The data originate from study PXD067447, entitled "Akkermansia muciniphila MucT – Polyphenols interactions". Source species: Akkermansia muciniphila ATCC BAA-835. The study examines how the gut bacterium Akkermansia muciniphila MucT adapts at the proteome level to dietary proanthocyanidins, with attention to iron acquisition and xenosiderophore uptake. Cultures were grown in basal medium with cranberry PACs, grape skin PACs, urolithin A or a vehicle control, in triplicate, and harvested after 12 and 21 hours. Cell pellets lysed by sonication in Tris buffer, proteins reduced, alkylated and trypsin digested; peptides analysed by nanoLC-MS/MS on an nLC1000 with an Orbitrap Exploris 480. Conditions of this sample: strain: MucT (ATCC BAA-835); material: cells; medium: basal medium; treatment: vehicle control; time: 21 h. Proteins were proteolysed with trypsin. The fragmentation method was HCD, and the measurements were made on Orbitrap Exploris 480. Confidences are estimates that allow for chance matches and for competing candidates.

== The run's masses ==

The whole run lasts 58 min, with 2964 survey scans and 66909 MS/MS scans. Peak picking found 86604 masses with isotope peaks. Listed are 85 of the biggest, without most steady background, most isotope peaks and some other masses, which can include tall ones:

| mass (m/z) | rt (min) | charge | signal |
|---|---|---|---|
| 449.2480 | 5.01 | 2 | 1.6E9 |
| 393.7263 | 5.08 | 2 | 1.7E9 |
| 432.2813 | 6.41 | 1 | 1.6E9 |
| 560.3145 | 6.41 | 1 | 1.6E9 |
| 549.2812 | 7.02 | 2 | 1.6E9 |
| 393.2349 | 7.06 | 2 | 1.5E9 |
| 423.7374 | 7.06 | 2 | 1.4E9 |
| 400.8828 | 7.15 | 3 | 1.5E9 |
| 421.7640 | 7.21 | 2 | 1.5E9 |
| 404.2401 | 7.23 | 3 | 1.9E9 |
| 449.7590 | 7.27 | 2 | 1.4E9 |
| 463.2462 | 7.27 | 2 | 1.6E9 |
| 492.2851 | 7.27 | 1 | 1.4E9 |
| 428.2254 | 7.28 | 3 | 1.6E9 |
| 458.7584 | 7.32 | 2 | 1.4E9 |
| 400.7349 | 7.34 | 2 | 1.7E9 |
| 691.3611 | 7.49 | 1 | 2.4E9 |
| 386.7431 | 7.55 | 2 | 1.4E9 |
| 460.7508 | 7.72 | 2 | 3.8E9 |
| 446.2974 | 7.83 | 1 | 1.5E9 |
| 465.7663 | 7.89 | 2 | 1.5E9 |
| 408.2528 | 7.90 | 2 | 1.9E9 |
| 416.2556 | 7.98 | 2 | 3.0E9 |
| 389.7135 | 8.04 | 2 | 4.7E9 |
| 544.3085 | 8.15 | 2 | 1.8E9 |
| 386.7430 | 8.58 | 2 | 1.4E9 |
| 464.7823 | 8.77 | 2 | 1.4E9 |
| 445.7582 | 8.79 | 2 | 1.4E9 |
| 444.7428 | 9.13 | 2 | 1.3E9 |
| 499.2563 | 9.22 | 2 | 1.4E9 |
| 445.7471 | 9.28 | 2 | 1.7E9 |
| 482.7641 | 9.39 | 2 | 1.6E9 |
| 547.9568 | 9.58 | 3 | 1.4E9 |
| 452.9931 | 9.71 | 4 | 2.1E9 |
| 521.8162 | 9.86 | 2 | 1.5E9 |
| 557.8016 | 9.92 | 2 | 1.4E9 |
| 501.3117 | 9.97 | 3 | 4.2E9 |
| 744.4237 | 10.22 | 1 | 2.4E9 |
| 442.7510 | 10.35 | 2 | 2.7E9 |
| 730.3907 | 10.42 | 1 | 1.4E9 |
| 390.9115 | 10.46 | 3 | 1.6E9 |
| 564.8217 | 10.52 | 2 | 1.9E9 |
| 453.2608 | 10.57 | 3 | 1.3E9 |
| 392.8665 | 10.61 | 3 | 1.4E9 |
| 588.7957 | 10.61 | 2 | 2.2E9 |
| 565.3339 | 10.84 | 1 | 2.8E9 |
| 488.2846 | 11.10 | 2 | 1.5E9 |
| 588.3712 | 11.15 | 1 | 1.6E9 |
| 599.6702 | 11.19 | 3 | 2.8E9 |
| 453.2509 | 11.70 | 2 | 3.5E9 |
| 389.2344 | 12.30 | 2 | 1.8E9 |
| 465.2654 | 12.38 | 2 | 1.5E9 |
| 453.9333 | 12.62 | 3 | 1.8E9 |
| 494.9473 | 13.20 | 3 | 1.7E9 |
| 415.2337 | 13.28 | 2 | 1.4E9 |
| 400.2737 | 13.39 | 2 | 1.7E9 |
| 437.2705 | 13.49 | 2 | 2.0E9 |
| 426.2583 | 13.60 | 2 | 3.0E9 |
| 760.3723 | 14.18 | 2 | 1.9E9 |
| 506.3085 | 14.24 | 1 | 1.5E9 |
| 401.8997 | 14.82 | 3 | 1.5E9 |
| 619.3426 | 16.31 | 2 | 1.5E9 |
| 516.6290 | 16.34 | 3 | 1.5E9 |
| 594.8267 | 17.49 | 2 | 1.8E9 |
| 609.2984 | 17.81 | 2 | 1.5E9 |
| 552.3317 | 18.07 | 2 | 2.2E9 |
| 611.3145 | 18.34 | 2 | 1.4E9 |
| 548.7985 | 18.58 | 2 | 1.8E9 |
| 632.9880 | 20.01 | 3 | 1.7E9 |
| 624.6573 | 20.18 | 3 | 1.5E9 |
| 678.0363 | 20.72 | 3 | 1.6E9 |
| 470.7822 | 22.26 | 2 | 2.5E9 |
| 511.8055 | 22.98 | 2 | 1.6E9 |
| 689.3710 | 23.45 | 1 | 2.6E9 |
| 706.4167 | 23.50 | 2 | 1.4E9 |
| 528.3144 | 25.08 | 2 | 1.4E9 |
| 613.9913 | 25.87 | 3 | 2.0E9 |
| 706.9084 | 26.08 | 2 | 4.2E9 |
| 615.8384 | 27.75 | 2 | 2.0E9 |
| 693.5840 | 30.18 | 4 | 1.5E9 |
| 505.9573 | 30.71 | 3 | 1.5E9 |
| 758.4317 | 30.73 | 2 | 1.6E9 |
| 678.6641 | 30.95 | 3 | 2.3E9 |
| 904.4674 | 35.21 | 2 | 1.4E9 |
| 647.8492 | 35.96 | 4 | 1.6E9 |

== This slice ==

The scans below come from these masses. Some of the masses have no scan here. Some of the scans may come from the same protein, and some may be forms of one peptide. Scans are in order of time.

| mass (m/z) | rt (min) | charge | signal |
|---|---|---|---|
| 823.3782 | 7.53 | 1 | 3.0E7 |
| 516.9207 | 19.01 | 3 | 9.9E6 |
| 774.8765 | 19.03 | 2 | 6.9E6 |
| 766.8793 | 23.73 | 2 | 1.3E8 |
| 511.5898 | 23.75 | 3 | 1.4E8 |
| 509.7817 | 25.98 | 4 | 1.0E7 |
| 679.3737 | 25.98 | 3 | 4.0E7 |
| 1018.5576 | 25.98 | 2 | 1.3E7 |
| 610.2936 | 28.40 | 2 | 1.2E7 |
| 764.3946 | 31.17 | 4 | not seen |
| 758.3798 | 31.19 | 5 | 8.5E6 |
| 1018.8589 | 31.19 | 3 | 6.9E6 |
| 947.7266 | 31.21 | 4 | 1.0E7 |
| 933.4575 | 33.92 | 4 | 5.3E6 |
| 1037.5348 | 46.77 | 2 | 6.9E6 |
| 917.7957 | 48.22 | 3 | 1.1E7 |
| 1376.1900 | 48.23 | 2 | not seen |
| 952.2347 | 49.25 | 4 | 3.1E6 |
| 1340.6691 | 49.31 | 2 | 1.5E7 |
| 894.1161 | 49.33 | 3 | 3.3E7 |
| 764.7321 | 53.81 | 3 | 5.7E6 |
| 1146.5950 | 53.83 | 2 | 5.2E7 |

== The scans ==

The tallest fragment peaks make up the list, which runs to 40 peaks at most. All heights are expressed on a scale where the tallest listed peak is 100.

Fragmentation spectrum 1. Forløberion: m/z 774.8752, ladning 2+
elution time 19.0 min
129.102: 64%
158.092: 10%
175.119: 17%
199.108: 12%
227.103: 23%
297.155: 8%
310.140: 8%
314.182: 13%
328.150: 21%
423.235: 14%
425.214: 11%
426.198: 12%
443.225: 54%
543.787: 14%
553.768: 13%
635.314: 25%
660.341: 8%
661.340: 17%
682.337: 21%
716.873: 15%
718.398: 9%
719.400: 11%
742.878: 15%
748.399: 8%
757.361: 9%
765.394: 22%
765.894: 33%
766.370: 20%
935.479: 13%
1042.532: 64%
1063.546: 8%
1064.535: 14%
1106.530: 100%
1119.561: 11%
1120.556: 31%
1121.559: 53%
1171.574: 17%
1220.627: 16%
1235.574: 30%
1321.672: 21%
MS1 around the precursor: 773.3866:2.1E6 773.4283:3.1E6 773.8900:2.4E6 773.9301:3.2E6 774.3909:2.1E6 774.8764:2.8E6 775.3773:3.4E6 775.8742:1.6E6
Labelled peaks: a2 158.092, y1 175.119, internal EP-CO 199.108, internal EP 227.103, b3-NH3 297.155, b3 314.182, y3 423.235, b4-H2O 425.214, b4-NH3 426.198, b4 443.225, y9++ 553.768, y5 635.314, y11++ 682.337, parent-CH4SO++ 742.878, y6 748.399, parent-NH3++ 766.370, y9-CH4SO 1042.532, y9 1106.530, y10-CH4SO 1171.574, y10 1235.574
First choice: NAKEPNM(ox)LPDTFR, confident
From: Prepilin-type N-terminal cleavage/methylation domain-containing protein (Amuc_0563, B2UPC3)

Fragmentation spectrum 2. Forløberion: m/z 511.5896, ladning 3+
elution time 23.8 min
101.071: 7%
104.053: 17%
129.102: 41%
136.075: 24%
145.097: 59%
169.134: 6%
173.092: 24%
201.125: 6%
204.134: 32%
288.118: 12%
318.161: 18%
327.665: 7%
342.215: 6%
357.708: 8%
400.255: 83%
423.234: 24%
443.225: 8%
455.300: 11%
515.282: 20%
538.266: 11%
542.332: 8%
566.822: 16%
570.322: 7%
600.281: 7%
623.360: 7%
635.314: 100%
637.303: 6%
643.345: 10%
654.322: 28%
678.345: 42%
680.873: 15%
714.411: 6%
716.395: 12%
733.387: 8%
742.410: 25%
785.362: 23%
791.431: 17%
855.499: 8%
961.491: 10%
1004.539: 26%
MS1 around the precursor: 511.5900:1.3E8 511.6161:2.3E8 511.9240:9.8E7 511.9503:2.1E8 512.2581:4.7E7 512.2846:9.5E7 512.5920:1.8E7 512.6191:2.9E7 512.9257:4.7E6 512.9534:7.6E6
Relative to scan 1, this peptide measures about 15.99 Da lighter. The peaks in common include scan 1's b4, y3 and y5.
Labelled peaks: immonium M 104.053, y5++ 318.161, b6++ 327.665, y3 423.234, b4 443.225, y4 538.266, y5 635.314, b6 654.322, b7 785.362
First choice: NAKEPNMLPDTFR, confident
From: Prepilin-type N-terminal cleavage/methylation domain-containing protein (Amuc_0563, B2UPC3)
Likely interfering peptide: TADLKGGVLYDPVGK, 3+, precursor 511.62. Ions: b2 173.092, y2 204.134, b3 288.118, y4 400.255, y5 515.282, b7 643.345, y6 678.345, b8 742.410, y7 791.431, b9 855.499, y10 1004.539

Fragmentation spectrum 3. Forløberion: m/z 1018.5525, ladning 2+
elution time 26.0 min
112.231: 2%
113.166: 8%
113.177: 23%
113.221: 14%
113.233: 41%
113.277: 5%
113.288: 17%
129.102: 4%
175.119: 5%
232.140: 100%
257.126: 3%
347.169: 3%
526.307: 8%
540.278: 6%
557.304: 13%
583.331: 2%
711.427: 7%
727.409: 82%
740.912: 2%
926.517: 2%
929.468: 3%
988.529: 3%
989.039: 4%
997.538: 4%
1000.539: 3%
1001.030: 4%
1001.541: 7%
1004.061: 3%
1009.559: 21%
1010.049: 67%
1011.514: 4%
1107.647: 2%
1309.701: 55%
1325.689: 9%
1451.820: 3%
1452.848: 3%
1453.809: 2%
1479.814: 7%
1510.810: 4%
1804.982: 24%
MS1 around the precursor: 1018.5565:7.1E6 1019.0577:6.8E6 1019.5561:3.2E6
Labelled peaks: y1 175.119, y2 232.140, b3 257.126, y3 347.169, b5 526.307, y5-NH3 540.278, y5 557.304, b6 583.331, b7 711.427, y7 727.409, y9 929.468, parent-H2O++ 1009.559, parent-NH3++ 1010.049, b10 1107.647, b12 1309.701, y12 1325.689, a14 1451.820, b14 1479.814, y14 1510.810, b17 1804.982
First choice: GQALRGKPWISDGIPIDGR, confident
From: Prepilin-type N-terminal cleavage/methylation domain-containing protein (Amuc_0563, B2UPC3)

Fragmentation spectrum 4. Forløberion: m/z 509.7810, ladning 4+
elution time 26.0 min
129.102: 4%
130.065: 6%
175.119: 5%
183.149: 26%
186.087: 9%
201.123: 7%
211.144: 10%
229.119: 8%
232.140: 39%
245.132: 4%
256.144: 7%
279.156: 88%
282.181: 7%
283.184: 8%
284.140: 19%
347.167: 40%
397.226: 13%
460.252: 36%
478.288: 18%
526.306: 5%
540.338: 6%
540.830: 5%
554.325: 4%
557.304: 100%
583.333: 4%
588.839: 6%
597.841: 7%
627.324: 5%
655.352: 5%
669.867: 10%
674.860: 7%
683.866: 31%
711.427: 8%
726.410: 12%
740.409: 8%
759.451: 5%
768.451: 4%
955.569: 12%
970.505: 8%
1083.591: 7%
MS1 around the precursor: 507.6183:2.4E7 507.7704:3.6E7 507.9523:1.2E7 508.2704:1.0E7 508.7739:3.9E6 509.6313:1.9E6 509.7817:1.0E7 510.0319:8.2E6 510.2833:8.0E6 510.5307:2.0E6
The same neutral mass as scan 3, at another charge and at about the same time. The peaks in common include scan 3's b5, b6, b7, y1, y2, y3 and y5.
Labelled peaks: y1 175.119, internal IP-CO 183.149, b2 186.087, internal IS 201.123, internal IP 211.144, internal ID 229.119, y2 232.140, internal PW-CO 256.144, y5++ 279.156, internal PW 284.140, y3 347.167, internal PWI 397.226, y4 460.252, b5 526.306, b10++ 554.325, y5 557.304, b6 583.333, b11-H2O++ 588.839, b11++ 597.841, b12++ 655.352, b13-H2O++ 674.860, b13++ 683.866, b7 711.427, b14++ 740.409
First choice: GQALRGKPWISDGIPIDGR, confident
From: Prepilin-type N-terminal cleavage/methylation domain-containing protein (Amuc_0563, B2UPC3)

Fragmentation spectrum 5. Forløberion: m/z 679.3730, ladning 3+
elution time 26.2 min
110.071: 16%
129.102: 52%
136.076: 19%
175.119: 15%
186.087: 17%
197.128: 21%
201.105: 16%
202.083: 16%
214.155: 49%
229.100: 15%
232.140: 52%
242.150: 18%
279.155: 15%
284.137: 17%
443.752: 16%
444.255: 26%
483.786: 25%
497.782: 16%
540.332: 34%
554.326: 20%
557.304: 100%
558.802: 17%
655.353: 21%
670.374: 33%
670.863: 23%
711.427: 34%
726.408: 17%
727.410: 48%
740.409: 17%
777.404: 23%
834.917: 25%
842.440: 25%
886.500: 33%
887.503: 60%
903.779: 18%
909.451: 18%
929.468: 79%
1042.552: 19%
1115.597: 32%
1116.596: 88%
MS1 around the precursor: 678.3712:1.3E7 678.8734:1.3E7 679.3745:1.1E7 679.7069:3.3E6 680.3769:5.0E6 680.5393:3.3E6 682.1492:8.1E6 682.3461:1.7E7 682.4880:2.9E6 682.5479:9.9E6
Same neutral mass as scan 4, at another charge and at about the same time. Recurring here: that scan's b7, b10++, b12++, b14++, y1, y2, y5 and y5++.
Labelled peaks: y1 175.119, b2 186.087, y2 232.140, y5++ 279.155, b9++ 497.782, b10++ 554.326, y5 557.304, b12++ 655.353, b7 711.427, y7 727.410, b14++ 740.409, y8 842.440, y9 929.468, y10 1042.552
First choice: GQALRGKPWISDGIPIDGR, confident
From: Prepilin-type N-terminal cleavage/methylation domain-containing protein (Amuc_0563, B2UPC3)

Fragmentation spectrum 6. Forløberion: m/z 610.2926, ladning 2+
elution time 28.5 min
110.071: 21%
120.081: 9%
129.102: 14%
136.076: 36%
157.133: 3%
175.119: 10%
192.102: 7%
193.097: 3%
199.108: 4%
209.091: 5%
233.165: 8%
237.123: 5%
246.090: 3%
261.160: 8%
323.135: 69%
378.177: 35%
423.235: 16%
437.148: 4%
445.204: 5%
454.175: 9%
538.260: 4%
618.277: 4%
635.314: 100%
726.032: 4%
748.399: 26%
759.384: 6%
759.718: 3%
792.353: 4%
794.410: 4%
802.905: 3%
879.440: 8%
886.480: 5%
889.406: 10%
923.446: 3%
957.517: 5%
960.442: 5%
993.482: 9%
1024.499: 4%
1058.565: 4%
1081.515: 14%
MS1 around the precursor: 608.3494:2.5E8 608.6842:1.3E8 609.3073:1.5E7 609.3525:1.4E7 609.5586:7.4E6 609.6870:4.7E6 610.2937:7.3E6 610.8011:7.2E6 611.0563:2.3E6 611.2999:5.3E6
Compared with scan 2, this peptide measures about 313.18 Da lighter. Shared peaks include that scan's y3, y4 and y5.
Labelled peaks: immonium F 120.081, y1 175.119, a2 199.108, b2-H2O 209.091, internal NM 246.090, b3-H2O 323.135, y3 423.235, b4-H2O 454.175, y4 538.260, y5 635.314, y6 748.399, y7 879.440, y8 993.482
First choice: EPNMLPDTFR, confident
From: Prepilin-type N-terminal cleavage/methylation domain-containing protein (Amuc_0563, B2UPC3)

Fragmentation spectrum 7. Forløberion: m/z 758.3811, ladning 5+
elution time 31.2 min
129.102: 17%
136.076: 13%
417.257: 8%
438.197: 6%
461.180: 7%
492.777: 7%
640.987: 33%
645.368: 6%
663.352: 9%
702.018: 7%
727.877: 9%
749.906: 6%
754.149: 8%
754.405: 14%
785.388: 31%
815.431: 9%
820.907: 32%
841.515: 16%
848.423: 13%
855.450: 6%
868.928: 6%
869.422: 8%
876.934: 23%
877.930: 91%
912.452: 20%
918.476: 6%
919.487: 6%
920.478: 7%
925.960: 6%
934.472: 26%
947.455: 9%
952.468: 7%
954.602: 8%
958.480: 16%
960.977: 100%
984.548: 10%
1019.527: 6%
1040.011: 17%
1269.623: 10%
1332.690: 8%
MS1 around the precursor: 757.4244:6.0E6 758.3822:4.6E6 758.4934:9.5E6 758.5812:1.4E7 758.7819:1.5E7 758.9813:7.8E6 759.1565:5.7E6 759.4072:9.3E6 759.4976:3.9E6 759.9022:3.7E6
Labelled peaks: y1-H2O 129.102, immonium Y 136.076, y3 417.257, internal PAGPD 438.197, b4 461.180, y17+++ 640.987, y5 645.368, b12++ 663.352, b13++ 727.877, b14++ 785.388, b15++ 820.907, y14++ 848.423, b16-H2O++ 868.928, y15++ 876.934, b16++ 877.930, y16++ 912.452, y7 918.476, y7 isotope 919.487, b17-NH3++ 925.960, b17++ 934.472, y17-NH3++ 952.468, y17++ 960.977, y8 1019.527, y10 1269.623
First choice: CKNDKRPEILGAEDANLPAGPDTISYTSWLDNRK, probable
From: Prepilin-type N-terminal cleavage/methylation domain-containing protein (Amuc_0563, B2UPC3)

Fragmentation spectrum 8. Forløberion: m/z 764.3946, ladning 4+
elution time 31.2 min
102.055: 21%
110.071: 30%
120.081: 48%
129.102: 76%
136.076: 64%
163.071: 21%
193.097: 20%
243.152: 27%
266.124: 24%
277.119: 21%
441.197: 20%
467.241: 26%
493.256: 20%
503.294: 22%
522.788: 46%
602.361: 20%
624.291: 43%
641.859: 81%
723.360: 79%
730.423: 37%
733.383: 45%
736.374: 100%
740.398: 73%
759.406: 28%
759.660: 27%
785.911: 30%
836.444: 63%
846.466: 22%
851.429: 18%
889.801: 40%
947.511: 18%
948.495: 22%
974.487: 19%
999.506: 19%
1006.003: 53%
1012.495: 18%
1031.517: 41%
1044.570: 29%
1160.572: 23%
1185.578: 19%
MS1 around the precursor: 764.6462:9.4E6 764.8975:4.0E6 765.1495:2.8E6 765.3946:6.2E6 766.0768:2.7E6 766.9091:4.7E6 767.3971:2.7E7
Labelled peaks: immonium E 102.055, immonium H 110.071, immonium Y 136.076, y2 163.071, b2 266.124, internal PVED 441.197, b5 493.256, y10++ 522.788, b6 624.291, b7 723.360, y7 733.383, b15++ 785.911, b8 836.444, y8 846.466, y9 947.511, b18++ 948.495, b9 999.506, b19++ 1006.003, y10 1044.570, b11 1185.578
First choice: HQGGIMVLYADGKISPVEDPTLNKVTQGS, confident
From: Prepilin-type N-terminal cleavage/methylation domain-containing protein (Amuc_0563, B2UPC3)

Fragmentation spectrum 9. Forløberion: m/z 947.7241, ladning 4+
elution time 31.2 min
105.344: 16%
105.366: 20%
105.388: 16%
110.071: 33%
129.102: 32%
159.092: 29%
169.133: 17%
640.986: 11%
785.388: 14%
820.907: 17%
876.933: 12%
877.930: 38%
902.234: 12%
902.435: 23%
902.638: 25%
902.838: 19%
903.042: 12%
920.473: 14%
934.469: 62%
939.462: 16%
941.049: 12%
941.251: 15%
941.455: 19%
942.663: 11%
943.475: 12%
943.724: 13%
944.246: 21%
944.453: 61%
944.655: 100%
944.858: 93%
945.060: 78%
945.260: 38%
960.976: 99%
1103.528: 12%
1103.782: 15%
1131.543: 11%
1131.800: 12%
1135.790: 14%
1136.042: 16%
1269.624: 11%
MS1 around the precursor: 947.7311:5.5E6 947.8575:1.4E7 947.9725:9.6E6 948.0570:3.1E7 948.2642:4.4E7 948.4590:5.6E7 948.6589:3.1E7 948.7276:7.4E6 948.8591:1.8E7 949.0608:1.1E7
Same neutral mass as scan 7, in a different charge state and at about the same time. Shared peaks include that scan's b14++, b15++, b16++, b17++, y10, y15++, y17++ and y17+++.
Labelled peaks: y1-H2O 129.102, immonium W 159.092, y17+++ 640.986, b14++ 785.388, b15++ 820.907, y15++ 876.933, b16++ 877.930, b17++ 934.469, parent-NH3++++ 943.475, parent-NH3++++ isotope 943.724, y17++ 960.976, y10 1269.624
First choice: CKNDKRPEILGAEDANLPAGPDTISYTSWLDNRK, possible
From: Prepilin-type N-terminal cleavage/methylation domain-containing protein (Amuc_0563, B2UPC3), if the peptide is right

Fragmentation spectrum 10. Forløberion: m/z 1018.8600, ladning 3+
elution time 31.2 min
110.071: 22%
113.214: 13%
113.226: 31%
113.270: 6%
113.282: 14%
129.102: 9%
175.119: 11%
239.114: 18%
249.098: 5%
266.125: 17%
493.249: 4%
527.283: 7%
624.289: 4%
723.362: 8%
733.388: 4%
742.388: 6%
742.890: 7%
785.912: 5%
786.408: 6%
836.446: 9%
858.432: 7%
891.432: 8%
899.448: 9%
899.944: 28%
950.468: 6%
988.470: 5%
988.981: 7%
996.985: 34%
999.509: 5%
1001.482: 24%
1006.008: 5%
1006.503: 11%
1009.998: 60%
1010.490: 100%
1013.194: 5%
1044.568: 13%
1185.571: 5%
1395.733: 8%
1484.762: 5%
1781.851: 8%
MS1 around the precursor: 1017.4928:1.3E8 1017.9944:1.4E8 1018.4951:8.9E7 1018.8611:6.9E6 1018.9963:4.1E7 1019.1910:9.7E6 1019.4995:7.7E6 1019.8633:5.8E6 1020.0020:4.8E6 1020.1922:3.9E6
Same neutral mass as scan 8, at another charge and at about the same time. The peaks in common include scan 8's b7, b8, b9, b11, b15++, b19++, y7 and y10.
Labelled peaks: immonium H 110.071, b2-NH3 249.098, b2 266.125, b5 493.249, b6 624.289, b7 723.362, y7 733.388, b14++ 742.388, y14++ 742.890, b15++ 785.912, y15++ 786.408, b8 836.446, b19-H2O++ 996.985, b9 999.509, b19++ 1006.008, b19++ isotope 1006.503, parent-NH3+++ 1013.194, y10 1044.568, b11 1185.571, y14 1484.762
First choice: HQGGIMVLYADGKISPVEDPTLNKVTQGS, probable
From: Prepilin-type N-terminal cleavage/methylation domain-containing protein (Amuc_0563, B2UPC3)

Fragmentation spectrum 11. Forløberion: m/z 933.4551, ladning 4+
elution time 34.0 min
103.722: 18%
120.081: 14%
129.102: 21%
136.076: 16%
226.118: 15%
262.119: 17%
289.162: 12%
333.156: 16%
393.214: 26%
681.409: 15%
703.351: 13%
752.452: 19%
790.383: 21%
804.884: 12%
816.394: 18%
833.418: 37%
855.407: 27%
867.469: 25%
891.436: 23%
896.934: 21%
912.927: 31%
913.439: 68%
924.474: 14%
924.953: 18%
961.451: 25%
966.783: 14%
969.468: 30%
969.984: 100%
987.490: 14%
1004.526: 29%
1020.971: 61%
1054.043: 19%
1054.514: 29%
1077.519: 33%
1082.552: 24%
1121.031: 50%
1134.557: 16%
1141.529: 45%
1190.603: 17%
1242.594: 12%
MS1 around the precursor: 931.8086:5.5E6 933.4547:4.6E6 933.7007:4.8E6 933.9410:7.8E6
Labelled peaks: immonium Y 136.076, internal PAG 226.118, y2 289.162, y5 703.351, y6 790.383, y7 891.436, y16++ 896.934, b16++ 913.439, b17++ 969.984, b19++ 1054.043, y8 1054.514, b20++ 1082.552, y9 1141.529
First choice: C(pam)KNDKRPEILGAEDANLPAGPDTISYTSWLDNR, unlikely
From: Prepilin-type N-terminal cleavage/methylation domain-containing protein (Amuc_0563, B2UPC3), if the peptide is right

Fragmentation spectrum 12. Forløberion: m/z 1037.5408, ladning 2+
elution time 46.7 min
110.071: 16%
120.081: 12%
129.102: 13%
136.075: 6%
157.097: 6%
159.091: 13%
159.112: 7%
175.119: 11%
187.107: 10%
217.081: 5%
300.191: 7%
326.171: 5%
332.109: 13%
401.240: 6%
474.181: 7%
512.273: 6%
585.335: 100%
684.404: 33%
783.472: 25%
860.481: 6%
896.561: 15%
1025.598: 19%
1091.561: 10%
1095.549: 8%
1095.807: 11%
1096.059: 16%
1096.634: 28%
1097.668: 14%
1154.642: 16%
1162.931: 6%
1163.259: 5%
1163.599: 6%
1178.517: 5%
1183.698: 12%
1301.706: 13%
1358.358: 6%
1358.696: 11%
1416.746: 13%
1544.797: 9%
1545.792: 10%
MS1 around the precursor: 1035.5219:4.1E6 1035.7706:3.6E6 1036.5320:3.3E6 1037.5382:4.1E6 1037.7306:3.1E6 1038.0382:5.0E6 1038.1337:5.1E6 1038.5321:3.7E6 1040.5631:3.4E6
Labelled peaks: immonium F 120.081, a2 159.112, y1 175.119, b2 187.107, b3 300.191, b4 401.240, internal TEQD 474.181, b5-H2O 512.273, y5 585.335, y6 684.404, y7 783.472, y8 896.561, y9 1025.598, y10 1154.642, b10 1178.517, y11 1301.706, y12 1416.746, y13 1544.797, y13 isotope 1545.792
First choice: SVITEQDFEEIVVPALER, confident
From: Prepilin-type N-terminal cleavage/methylation domain-containing protein (Amuc_0563, B2UPC3)

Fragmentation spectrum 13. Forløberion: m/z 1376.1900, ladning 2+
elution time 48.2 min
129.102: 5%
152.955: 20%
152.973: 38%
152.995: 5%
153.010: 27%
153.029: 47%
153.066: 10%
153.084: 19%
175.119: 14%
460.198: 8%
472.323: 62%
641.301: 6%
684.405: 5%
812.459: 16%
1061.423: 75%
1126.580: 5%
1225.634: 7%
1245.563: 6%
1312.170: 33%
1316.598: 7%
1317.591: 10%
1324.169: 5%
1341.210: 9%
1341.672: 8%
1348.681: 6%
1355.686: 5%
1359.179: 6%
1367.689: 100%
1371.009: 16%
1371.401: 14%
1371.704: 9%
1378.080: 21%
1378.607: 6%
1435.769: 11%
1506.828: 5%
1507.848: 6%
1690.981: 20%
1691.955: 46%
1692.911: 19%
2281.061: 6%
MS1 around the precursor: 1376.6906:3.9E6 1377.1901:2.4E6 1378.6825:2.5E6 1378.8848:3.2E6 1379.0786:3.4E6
Labelled peaks: y1 175.119, b3 460.198, y4 472.323, y6 684.405, y7 812.459, b7 1061.423, y10 1126.580, y11 1225.634, b9 1245.563, b10 1316.598, b10 isotope 1317.591, parent-NH3++ 1367.689, y13 1435.769, y14 1506.828, y16 1690.981
First choice: EC(pam)RNWWDALAPIVNAEQPDLIAR, unlikely
From: Prepilin-type N-terminal cleavage/methylation domain-containing protein (Amuc_0563, B2UPC3), if the peptide is right

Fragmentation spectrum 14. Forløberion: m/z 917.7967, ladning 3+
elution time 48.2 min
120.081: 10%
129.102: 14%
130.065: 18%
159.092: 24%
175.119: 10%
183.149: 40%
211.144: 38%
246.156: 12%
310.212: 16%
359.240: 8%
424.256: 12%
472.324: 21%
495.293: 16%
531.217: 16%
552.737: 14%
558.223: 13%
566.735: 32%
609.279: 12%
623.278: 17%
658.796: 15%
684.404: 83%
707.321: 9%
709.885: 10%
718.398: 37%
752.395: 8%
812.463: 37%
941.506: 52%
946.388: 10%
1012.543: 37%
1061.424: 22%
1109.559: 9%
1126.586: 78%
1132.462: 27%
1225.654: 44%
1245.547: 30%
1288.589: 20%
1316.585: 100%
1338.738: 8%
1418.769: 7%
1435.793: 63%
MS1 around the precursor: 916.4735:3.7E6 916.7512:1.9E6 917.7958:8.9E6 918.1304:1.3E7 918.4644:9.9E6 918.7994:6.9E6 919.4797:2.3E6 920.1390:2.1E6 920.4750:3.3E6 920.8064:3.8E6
Labelled peaks: immonium W 159.092, y1 175.119, internal PI-CO 183.149, internal PI 211.144, y2 246.156, internal PIV 310.212, y3 359.240, internal PIVN 424.256, y4 472.324, internal PIVNA 495.293, b7++ 531.217, b8-NH3++ 558.223, b8++ 566.735, b9++ 623.278, b10++ 658.796, y6 684.404, b11++ 707.321, y13-NH3++ 709.885, y13++ 718.398, y7 812.463, y8 941.506, y9 1012.543, b7 1061.424, y10-NH3 1109.559, y10 1126.586, b8 1132.462, y11 1225.654, b9 1245.547, a10 1288.589, b10 1316.585, y12 1338.738, y13-NH3 1418.769, y13 1435.793
First choice: EC(pam)RNWWDALAPIVNAEQPDLIAR, likely
From: Prepilin-type N-terminal cleavage/methylation domain-containing protein (Amuc_0563, B2UPC3), if the peptide is right

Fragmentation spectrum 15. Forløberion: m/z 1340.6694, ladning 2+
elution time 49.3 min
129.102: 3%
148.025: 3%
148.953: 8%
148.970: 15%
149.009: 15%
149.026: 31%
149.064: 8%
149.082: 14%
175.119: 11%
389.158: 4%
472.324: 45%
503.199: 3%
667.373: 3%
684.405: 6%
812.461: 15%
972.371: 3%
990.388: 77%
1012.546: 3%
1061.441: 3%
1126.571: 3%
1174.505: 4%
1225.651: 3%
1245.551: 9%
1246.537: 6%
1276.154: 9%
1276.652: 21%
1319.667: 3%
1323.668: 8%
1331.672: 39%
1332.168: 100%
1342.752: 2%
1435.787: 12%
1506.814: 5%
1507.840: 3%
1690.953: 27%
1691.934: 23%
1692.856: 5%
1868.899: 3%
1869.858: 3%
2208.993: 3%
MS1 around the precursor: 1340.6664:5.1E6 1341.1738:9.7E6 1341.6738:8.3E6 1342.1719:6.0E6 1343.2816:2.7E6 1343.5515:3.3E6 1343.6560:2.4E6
Labelled peaks: y1 175.119, b3 389.158, y4 472.324, b4 503.199, y6-NH3 667.373, y6 684.405, y7 812.461, b7-H2O 972.371, b7 990.388, y9 1012.546, b8 1061.441, y10 1126.571, b9 1174.505, y11 1225.651, b10 1245.551, y22++ 1276.154, y22++ isotope 1276.652, parent-H2O++ 1331.672, parent-NH3++ 1332.168, y13 1435.787, y14 1506.814, y16 1690.953, b16 1868.899, b19 2208.993
First choice: ECRNWWDALAPIVNAEQPDLIAR, confident
From: Prepilin-type N-terminal cleavage/methylation domain-containing protein (Amuc_0563, B2UPC3)

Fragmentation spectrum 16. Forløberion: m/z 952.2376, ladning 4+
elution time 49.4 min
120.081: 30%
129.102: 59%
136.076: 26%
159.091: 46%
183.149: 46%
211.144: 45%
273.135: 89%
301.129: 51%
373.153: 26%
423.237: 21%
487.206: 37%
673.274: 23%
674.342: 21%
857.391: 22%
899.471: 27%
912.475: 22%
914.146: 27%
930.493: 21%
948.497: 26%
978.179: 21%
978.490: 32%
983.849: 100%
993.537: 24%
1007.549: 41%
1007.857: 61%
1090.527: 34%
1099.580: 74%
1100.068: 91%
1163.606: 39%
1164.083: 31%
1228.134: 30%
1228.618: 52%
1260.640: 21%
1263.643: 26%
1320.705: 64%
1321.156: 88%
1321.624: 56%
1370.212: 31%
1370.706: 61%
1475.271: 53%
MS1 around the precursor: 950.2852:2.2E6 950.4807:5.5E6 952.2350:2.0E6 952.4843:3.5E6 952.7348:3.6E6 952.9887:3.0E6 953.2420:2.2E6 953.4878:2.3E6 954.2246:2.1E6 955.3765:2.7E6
Labelled peaks: immonium F 120.081, immonium W 159.091, internal PI-CO 183.149, internal PI 211.144, a2 273.135, b2 301.129, internal WDA 373.153, y3 423.237, b3 487.206, b5 673.274, y11++ 674.342, b7 857.391, y26+++ 983.849, y17++ 993.537, y9 1090.527, y19++ 1099.580, y20++ 1163.606, y21++ 1228.134, y22++ 1263.643, y24++ 1370.212, y24++ isotope 1370.706, y26++ 1475.271
First choice: NWWDALAPIVNAEQPDLIARNAKEPNMLPDTFR, probable
From: Prepilin-type N-terminal cleavage/methylation domain-containing protein (Amuc_0563, B2UPC3)

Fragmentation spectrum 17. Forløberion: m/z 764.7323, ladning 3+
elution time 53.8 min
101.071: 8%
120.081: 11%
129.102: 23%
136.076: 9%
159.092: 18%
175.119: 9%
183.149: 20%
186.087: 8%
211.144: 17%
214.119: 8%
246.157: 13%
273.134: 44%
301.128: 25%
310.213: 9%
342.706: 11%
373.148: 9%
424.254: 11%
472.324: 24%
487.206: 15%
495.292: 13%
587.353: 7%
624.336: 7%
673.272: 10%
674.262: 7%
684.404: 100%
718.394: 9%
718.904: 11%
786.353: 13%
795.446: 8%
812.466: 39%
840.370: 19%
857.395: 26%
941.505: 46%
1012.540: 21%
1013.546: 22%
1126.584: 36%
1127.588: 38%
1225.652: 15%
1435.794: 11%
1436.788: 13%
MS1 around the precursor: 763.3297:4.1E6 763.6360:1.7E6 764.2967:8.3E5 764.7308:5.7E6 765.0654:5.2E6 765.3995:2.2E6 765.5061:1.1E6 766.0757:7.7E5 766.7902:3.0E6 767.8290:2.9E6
Compared with scan 15, the neutral mass is about 388.15 Da lighter. The peaks in common include scan 15's y1, y4, y6, y7, y9, y10, y11 and y13. Shifted by that mass: that scan's b9 to 786.353 (b6 here), b10 to 857.395 (b7 here).
Labelled peaks: immonium Q 101.071, immonium W 159.092, y1 175.119, internal PI-CO 183.149, internal NA 186.087, internal PI 211.144, internal VN 214.119, y2 246.157, a2 273.134, b2 301.128, internal PIV 310.213, y6++ 342.706, internal WDA 373.148, internal PIVN 424.254, y4 472.324, b3 487.206, internal PIVNA 495.292, y5 587.353, internal PIVNAE 624.336, b5 673.272, y6 684.404, y13++ 718.394, b6 786.353, y7 812.466, b7-NH3 840.370, b7 857.395, y8 941.505, y9 1012.540, y9 isotope 1013.546, y10 1126.584, y10 isotope 1127.588, y11 1225.652, y13 1435.794, y13 isotope 1436.788
First choice: NWWDALAPIVNAEQPDLIAR, confident
From: Prepilin-type N-terminal cleavage/methylation domain-containing protein (Amuc_0563, B2UPC3)

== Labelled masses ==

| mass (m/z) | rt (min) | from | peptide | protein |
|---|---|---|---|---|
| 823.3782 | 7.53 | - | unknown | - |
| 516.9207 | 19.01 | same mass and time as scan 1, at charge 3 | NAKEPNM(ox)LPDTFR | Prepilin-type N-terminal cleavage/methylation domain-containing protein (B2UPC3) |
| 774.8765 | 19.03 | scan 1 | NAKEPNM(ox)LPDTFR | Prepilin-type N-terminal cleavage/methylation domain-containing protein (B2UPC3) |
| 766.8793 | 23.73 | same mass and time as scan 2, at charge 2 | NAKEPNMLPDTFR | Prepilin-type N-terminal cleavage/methylation domain-containing protein (B2UPC3) |
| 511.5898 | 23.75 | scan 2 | NAKEPNMLPDTFR | Prepilin-type N-terminal cleavage/methylation domain-containing protein (B2UPC3) |
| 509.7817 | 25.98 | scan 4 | GQALRGKPWISDGIPIDGR | Prepilin-type N-terminal cleavage/methylation domain-containing protein (B2UPC3) |
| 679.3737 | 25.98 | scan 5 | GQALRGKPWISDGIPIDGR | Prepilin-type N-terminal cleavage/methylation domain-containing protein (B2UPC3) |
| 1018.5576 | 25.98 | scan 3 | GQALRGKPWISDGIPIDGR | Prepilin-type N-terminal cleavage/methylation domain-containing protein (B2UPC3) |
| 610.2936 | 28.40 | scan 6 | EPNMLPDTFR | Prepilin-type N-terminal cleavage/methylation domain-containing protein (B2UPC3) |
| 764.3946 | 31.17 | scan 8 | HQGGIMVLYADGKISPVEDPTLNKVTQGS | Prepilin-type N-terminal cleavage/methylation domain-containing protein (B2UPC3) |
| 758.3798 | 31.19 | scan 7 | CKNDKRPEILGAEDANLPAGPDTISYTSWLDNRK | Prepilin-type N-terminal cleavage/methylation domain-containing protein (B2UPC3) |
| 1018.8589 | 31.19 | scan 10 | HQGGIMVLYADGKISPVEDPTLNKVTQGS | Prepilin-type N-terminal cleavage/methylation domain-containing protein (B2UPC3) |
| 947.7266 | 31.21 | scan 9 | CKNDKRPEILGAEDANLPAGPDTISYTSWLDNRK (uncertain) | Prepilin-type N-terminal cleavage/methylation domain-containing protein (B2UPC3), if the peptide is right |
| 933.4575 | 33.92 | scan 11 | C(pam)KNDKRPEILGAEDANLPAGPDTISYTSWLDNR (only a guess) | Prepilin-type N-terminal cleavage/methylation domain-containing protein (B2UPC3), if the peptide is right |
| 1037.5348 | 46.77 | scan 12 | SVITEQDFEEIVVPALER | Prepilin-type N-terminal cleavage/methylation domain-containing protein (B2UPC3) |
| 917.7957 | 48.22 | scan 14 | EC(pam)RNWWDALAPIVNAEQPDLIAR (uncertain) | Prepilin-type N-terminal cleavage/methylation domain-containing protein (B2UPC3), if the peptide is right |
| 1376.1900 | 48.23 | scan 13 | EC(pam)RNWWDALAPIVNAEQPDLIAR (only a guess) | Prepilin-type N-terminal cleavage/methylation domain-containing protein (B2UPC3), if the peptide is right |
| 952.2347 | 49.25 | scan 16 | NWWDALAPIVNAEQPDLIARNAKEPNMLPDTFR | Prepilin-type N-terminal cleavage/methylation domain-containing protein (B2UPC3) |
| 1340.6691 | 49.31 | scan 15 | ECRNWWDALAPIVNAEQPDLIAR | Prepilin-type N-terminal cleavage/methylation domain-containing protein (B2UPC3) |
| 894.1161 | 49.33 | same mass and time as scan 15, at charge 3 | ECRNWWDALAPIVNAEQPDLIAR | Prepilin-type N-terminal cleavage/methylation domain-containing protein (B2UPC3) |
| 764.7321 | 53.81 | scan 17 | NWWDALAPIVNAEQPDLIAR | Prepilin-type N-terminal cleavage/methylation domain-containing protein (B2UPC3) |
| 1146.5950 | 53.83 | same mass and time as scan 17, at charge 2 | NWWDALAPIVNAEQPDLIAR | Prepilin-type N-terminal cleavage/methylation domain-containing protein (B2UPC3) |

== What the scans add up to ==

- Scans 1, 2, 3, 4, 5, 6, 7, 8, 10, 12, 15, 16 and 17: 9 peptides of Prepilin-type N-terminal cleavage/methylation domain-containing protein (Amuc_0563, B2UPC3). These scans cover residues 84-153 and 162-227 of its 227 residues. Scans 9, 11, 13 and 14 may belong here too.